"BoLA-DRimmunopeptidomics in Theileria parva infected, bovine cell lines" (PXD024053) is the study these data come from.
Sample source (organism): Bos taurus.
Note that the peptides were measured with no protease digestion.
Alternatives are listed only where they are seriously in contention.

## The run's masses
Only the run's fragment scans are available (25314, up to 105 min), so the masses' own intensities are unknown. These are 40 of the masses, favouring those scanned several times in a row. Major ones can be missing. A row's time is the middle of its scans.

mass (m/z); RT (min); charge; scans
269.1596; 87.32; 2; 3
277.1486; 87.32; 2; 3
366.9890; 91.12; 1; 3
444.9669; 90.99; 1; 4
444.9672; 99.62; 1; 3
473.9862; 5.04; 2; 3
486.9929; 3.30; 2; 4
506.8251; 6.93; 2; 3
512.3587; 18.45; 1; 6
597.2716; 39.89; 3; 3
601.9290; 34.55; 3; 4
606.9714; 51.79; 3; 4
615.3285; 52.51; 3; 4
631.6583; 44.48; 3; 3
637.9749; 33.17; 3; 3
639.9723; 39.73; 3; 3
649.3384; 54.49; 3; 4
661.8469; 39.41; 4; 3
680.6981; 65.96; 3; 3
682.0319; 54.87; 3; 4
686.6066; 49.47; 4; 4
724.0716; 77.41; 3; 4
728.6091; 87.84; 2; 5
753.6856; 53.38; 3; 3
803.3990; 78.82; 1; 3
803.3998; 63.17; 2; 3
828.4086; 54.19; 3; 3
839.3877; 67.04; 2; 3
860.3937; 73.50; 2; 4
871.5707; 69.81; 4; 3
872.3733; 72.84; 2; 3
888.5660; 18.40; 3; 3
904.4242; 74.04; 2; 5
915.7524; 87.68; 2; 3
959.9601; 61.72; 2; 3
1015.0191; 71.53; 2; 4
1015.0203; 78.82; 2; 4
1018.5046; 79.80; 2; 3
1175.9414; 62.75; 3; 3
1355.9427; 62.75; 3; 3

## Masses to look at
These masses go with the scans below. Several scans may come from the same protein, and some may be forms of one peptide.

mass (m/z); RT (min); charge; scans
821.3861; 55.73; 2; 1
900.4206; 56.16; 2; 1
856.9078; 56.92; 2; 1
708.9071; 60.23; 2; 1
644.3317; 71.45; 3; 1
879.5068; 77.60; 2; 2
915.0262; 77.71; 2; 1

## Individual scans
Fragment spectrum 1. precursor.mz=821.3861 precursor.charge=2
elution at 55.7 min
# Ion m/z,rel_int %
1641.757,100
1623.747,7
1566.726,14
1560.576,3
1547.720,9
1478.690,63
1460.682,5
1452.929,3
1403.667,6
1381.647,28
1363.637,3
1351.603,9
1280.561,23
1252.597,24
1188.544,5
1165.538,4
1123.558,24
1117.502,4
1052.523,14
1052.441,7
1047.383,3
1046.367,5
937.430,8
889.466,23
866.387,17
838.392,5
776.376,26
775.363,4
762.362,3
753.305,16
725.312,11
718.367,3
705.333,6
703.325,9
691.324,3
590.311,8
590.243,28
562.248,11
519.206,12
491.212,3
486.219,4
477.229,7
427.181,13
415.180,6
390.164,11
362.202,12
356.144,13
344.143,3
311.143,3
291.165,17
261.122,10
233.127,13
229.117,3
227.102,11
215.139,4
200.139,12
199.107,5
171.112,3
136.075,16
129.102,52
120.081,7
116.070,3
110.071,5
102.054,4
Call: YPEEAYIADLDAKSG [99%]
From: ATP-citrate synthase (ACLY, Q32PF2)
Fragment matches:
m/z 1641.757: precursor
m/z 1478.690: y14
m/z 1381.647: y13
m/z 590.243: b5
m/z 776.376: y8
m/z 1252.597: y12
m/z 1123.558: y11
m/z 889.466: y9
m/z 1280.561: b11
m/z 866.387: b7
m/z 291.165: y3
m/z 753.305: b6
m/z 136.075: immonium Y
m/z 1052.523: y10
m/z 1566.726: b14
m/z 427.181: internal PEEA
m/z 356.144: internal PEE
m/z 233.127: a2
m/z 519.206: b4
m/z 200.139: internal AK
m/z 362.202: y4
m/z 227.102: internal PE
m/z 725.312: a6
m/z 390.164: b3
m/z 562.248: a5
m/z 261.122: b2
m/z 1351.603: b12
m/z 703.325: internal PEEAYI
m/z 590.311: y6
m/z 937.430: b8
m/z 477.229: y5
m/z 1052.441: b9
m/z 705.333: y7
m/z 415.180: internal ADLD
m/z 1460.682: y14-H2O
m/z 838.392: a7
m/z 199.107: internal PE-CO
m/z 1165.538: b10
m/z 102.054: immonium E
m/z 491.212: a4
m/z 229.117: internal DL
m/z 691.324: y13 2+
m/z 344.143: internal DLD
m/z 1363.637: y13-H2O

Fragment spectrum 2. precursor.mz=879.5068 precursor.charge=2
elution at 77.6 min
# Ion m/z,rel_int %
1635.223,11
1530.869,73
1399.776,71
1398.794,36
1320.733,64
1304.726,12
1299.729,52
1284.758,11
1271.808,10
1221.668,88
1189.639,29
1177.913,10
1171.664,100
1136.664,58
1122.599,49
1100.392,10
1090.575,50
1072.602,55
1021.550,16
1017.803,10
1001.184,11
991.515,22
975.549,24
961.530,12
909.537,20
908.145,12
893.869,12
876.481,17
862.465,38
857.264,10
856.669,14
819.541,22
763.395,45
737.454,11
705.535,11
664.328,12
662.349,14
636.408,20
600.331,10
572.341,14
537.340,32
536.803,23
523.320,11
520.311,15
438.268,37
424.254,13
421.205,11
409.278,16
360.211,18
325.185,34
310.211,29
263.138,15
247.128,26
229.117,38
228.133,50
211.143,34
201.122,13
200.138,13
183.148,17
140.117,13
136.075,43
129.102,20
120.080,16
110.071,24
Call: INPLVVTKDGVYVLDL [99%]
From: ATP-citrate synthase (ACLY, Q32PF2)
Fragment matches:
m/z 1221.668: y11
m/z 1530.869: y14
m/z 1320.733: y12
m/z 1136.664: b11
m/z 1299.729: b12
m/z 228.133: b2
m/z 1122.599: y10
m/z 136.075: immonium Y
m/z 229.117: y2-H2O
m/z 438.268: b4
m/z 1398.794: b13
m/z 325.185: b3
m/z 211.143: internal PL
m/z 537.340: b5
m/z 310.211: internal PLV
m/z 247.128: y2
m/z 636.408: b6
m/z 360.211: y3
m/z 183.148: internal PL-CO
m/z 409.278: internal PLVV
m/z 1021.550: y9
m/z 520.311: b5-NH3
m/z 263.138: internal VY
m/z 424.254: internal NPLV
m/z 201.122: internal VT
m/z 200.138: a2
m/z 737.454: b7

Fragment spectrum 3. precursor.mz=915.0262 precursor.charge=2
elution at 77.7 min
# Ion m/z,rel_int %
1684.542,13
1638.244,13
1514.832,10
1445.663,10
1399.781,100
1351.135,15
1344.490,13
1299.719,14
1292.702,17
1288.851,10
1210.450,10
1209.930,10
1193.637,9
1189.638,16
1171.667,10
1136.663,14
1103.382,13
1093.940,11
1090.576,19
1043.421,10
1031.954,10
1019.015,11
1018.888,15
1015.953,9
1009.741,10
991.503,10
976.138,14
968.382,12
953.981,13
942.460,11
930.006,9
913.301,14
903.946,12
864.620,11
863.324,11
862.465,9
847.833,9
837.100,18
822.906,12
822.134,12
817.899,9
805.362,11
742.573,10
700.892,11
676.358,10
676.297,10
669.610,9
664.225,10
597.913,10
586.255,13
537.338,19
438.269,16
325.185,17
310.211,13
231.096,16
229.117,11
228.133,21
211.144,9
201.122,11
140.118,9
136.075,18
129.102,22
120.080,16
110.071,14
Relative to scan 2, this peptide measures about 71.04 Da heavier. Recurring here: scan 2's b2, b3, b4, b5, b11 and b12. Moved by the same mass: that scan's y10 to 1193.637 (y11 here), y11 to 1292.702 (y12 here).
Call: INPLVVTKDGVYVLDLA [90%]
From: ATP-citrate synthase (ACLY, Q32PF2)
Fragment matches:
m/z 228.133: b2
m/z 537.338: b5
m/z 136.075: immonium Y
m/z 325.185: b3
m/z 1292.702: y12
m/z 438.269: b4
m/z 1299.719: b12
m/z 1136.663: b11
m/z 1193.637: y11

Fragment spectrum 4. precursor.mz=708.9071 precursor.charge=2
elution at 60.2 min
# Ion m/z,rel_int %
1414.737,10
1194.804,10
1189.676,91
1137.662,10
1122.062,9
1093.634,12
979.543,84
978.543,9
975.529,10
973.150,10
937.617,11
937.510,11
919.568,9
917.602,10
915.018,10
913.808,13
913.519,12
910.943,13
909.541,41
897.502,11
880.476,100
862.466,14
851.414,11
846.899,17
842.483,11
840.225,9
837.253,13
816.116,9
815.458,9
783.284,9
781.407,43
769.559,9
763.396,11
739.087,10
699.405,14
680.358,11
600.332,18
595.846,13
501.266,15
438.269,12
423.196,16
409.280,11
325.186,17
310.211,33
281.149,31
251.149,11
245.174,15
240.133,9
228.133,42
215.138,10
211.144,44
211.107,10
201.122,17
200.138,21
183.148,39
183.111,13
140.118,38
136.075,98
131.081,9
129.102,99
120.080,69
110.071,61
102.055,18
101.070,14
Against scan 2, the neutral mass is about 341.20 Da lighter. Shared peaks include that scan's b2, b3 and b4. Shifted by that mass: that scan's y9 to 680.358 (y6 here), y10 to 781.407 (y7 here), y11 to 880.476 (y8 here), y12 to 979.543 (y9 here), y14 to 1189.676 (y11 here).
Call: INPLVVTKDGVYV [99%]
From: ATP-citrate synthase (ACLY, Q32PF2)
Fragment matches:
m/z 880.476: y8
m/z 136.075: immonium Y
m/z 1189.676: y11
m/z 979.543: y9
m/z 781.407: y7
m/z 228.133: b2
m/z 310.211: internal PLV
m/z 281.149: y2
m/z 200.138: a2
m/z 325.186: b3
m/z 862.466: y8-H2O
m/z 438.269: b4
m/z 680.358: y6
m/z 409.280: internal PLVV
m/z 763.396: y7-H2O
m/z 211.107: b2-NH3

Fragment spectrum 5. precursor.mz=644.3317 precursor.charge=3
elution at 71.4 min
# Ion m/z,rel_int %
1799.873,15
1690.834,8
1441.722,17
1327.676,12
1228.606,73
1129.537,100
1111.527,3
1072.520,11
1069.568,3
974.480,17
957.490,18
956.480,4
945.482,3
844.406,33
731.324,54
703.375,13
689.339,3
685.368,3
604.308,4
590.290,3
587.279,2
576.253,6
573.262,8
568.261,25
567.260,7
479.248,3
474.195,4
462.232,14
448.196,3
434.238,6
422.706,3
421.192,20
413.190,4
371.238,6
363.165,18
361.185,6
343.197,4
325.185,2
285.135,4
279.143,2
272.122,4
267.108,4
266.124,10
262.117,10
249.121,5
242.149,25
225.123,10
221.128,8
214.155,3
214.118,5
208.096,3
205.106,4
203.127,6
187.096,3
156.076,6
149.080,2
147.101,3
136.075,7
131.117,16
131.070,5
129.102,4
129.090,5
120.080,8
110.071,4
Call: IQTFNVVGDLLYFHQH [99%]
From: Lymphocyte antigen 75 (LY75, E1BC77)
Fragment matches:
m/z 1129.537: y9
m/z 1228.606: y10
m/z 731.324: y5
m/z 844.406: y6
m/z 242.149: b2
m/z 568.261: y4
m/z 421.192: y3
m/z 363.165: internal TFN
m/z 957.490: y7
m/z 1441.722: y12
m/z 1799.873: y15-H2O
m/z 462.232: internal TFNV
m/z 703.375: b6
m/z 1327.676: y11
m/z 1072.520: y8
m/z 266.124: y2-H2O
m/z 225.123: b2-NH3
m/z 262.117: internal FN
m/z 120.080: immonium F
m/z 221.128: internal TF-CO
m/z 136.075: immonium Y
m/z 156.076: y1
m/z 576.253: internal YFHQ
m/z 361.185: internal FNV
m/z 249.121: internal TF
m/z 214.118: internal NV
m/z 343.197: b3
m/z 413.190: internal FHQ
m/z 267.108: y2-NH3
m/z 110.071: immonium H
m/z 604.308: b5
m/z 956.480: b9-H2O
m/z 285.135: internal FH
m/z 272.122: internal VGD
m/z 1069.568: b10-H2O
m/z 448.196: internal YFH
m/z 685.368: b6-H2O
m/z 214.155: a2
m/z 422.706: y6 2+
m/z 1111.527: y9-H2O
m/z 479.248: y7 2+
m/z 587.279: b5-NH3
m/z 325.185: b3-H2O

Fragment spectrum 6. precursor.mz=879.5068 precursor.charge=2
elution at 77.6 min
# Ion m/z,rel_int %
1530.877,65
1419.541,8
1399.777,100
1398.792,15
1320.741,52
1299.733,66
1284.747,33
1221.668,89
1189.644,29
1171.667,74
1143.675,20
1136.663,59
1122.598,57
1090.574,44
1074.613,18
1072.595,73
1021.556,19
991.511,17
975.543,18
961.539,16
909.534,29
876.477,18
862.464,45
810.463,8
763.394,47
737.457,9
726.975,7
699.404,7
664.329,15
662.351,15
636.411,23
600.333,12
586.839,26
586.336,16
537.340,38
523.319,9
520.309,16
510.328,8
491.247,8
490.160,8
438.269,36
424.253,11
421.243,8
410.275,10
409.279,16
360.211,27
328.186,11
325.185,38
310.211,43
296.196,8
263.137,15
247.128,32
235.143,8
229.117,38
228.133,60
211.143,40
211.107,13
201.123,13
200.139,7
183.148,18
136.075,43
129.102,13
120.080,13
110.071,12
Same precursor as scan 2 and at about the same time. Recurring here: that scan's b13, y2, y3, y9, y10, y11, y12 and y14.
Call: INPLVVTKDGVYVLDL [99%]
From: ATP-citrate synthase (ACLY, Q32PF2)
Fragment matches:
m/z 1221.668: y11
m/z 1299.733: b12
m/z 1530.877: y14
m/z 228.133: b2
m/z 1136.663: b11
m/z 1122.598: y10
m/z 1320.741: y12
m/z 136.075: immonium Y
m/z 310.211: internal PLV
m/z 211.143: internal PL
m/z 325.185: b3
m/z 229.117: y2-H2O
m/z 537.340: b5
m/z 438.269: b4
m/z 247.128: y2
m/z 360.211: y3
m/z 636.411: b6
m/z 1021.556: y9
m/z 183.148: internal PL-CO
m/z 409.279: internal PLVV
m/z 520.309: b5-NH3
m/z 1398.792: b13
m/z 263.137: internal VY
m/z 201.123: internal VT
m/z 211.107: b2-NH3
m/z 328.186: internal VLD
m/z 424.253: internal NPLV
m/z 410.275: a4
m/z 737.457: b7
m/z 510.328: internal PLVVT
m/z 491.247: internal YVLD
m/z 421.243: b4-NH3
m/z 235.143: internal VY-CO
m/z 200.139: a2

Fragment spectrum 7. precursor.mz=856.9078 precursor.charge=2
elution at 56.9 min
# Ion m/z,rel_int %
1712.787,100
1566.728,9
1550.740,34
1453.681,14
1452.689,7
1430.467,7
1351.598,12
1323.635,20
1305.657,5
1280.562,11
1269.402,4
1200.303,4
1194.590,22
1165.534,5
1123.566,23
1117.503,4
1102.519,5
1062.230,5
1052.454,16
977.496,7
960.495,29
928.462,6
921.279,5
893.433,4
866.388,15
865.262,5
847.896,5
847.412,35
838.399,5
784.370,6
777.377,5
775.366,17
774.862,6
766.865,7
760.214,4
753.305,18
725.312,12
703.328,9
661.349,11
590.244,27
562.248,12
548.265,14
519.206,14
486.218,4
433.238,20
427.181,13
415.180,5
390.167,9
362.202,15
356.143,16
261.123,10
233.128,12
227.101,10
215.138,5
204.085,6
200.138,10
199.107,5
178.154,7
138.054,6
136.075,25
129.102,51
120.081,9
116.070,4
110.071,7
Relative to scan 1, this peptide measures about 71.04 Da heavier. Recurring here: scan 1's b5, b6, b7, b9, b10, b11, b12 and b14. Shifted by that mass: scan 1's y3 to 362.202 (y4 here), y4 to 433.238 (y5 here), y5 to 548.265 (y6 here), y6 to 661.349 (y7 here), y8 to 847.412 (y9 here).
Call: YPEEAYIADLDAKSGA [99%]
From: ATP-citrate synthase (ACLY, Q32PF2)
Fragment matches:
m/z 1712.787: precursor
m/z 847.412: y9
m/z 960.495: y10
m/z 590.244: b5
m/z 136.075: immonium Y
m/z 1123.566: y11
m/z 1194.590: y12
m/z 433.238: y5
m/z 1323.635: y13
m/z 753.305: b6
m/z 775.366: y15 2+
m/z 356.143: internal PEE
m/z 1052.454: b9
m/z 362.202: y4
m/z 866.388: b7
m/z 519.206: b4
m/z 548.265: y6
m/z 427.181: internal PEEA
m/z 233.128: a2
m/z 1351.598: b12
m/z 725.312: a6
m/z 562.248: a5
m/z 661.349: y7
m/z 1280.562: b11
m/z 200.138: internal AK
m/z 227.101: internal PE
m/z 261.123: b2
m/z 703.328: internal PEEAYI
m/z 1566.728: b14
m/z 390.167: b3
m/z 1452.689: y14
m/z 774.862: b14-H2O 2+
m/z 847.896: precursor-H2O 2+
m/z 1165.534: b10
m/z 199.107: internal PE-CO
m/z 838.399: a7
m/z 415.180: internal ADLD

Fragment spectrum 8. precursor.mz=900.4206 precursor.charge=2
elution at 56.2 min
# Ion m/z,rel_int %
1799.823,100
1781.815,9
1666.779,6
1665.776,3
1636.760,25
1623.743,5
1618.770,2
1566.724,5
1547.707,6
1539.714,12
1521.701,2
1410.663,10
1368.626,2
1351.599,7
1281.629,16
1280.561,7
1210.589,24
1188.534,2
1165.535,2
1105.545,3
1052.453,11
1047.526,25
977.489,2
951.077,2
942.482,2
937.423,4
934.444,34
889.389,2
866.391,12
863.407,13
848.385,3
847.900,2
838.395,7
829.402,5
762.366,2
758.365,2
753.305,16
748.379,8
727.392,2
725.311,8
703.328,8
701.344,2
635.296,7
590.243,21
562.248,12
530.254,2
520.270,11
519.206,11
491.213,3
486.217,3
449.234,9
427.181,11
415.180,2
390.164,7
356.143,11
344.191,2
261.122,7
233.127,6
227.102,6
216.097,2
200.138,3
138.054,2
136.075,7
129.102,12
Against scan 7, this peptide measures about 87.03 Da heavier. The peaks in common include that scan's b5, b6, b7, b9, b10, b11, b12 and b14. Moved by the same mass: that scan's y4 to 449.234 (y5 here), y5 to 520.270 (y6 here), y6 to 635.296 (y7 here), y7 to 748.379 (y8 here), y9 to 934.444 (y10 here).
Call: YPEEAYIADLDAKSGAS [99%]
From: ATP-citrate synthase (ACLY, Q32PF2)
Fragment matches:
m/z 1799.823: precursor
m/z 934.444: y10
m/z 1047.526: y11
m/z 1636.760: y16
m/z 1210.589: y12
m/z 590.243: b5
m/z 1281.629: y13
m/z 753.305: b6
m/z 863.407: y9
m/z 866.391: b7
m/z 562.248: a5
m/z 1539.714: y15
m/z 520.270: y6
m/z 356.143: internal PEE
m/z 519.206: b4
m/z 1052.453: b9
m/z 427.181: internal PEEA
m/z 1410.663: y14
m/z 449.234: y5
m/z 703.328: internal PEEAYI
m/z 748.379: y8
m/z 725.311: a6
m/z 1351.599: b12
m/z 838.395: a7
m/z 635.296: y7
m/z 390.164: b3
m/z 261.122: b2
m/z 1280.561: b11
m/z 136.075: immonium Y
m/z 233.127: a2
m/z 227.102: internal PE
m/z 1566.724: b14
m/z 1623.743: b15
m/z 937.423: b8
m/z 200.138: internal AK
m/z 848.385: b7-H2O
m/z 491.213: a4
m/z 847.900: b16 2+
m/z 344.191: internal AKSG
m/z 1165.535: b10
m/z 216.097: y3-H2O
m/z 1521.701: y15-H2O
m/z 415.180: internal ADLD

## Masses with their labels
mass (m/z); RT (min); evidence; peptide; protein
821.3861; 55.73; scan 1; YPEEAYIADLDAKSG; ACLY
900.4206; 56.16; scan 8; YPEEAYIADLDAKSGAS; ACLY
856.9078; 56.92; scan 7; YPEEAYIADLDAKSGA; ACLY
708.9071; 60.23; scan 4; INPLVVTKDGVYV; ACLY
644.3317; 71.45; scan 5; IQTFNVVGDLLYFHQH; LY75
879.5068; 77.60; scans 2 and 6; INPLVVTKDGVYVLDL; ACLY
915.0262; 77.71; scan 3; INPLVVTKDGVYVLDLA; ACLY

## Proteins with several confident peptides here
- Scans 1, 2, 3, 4, 6, 7 and 8: 6 peptides of ATP-citrate synthase (ACLY, Q32PF2). These scans cover residues 202-218 and 247-263 of its 1091 residues.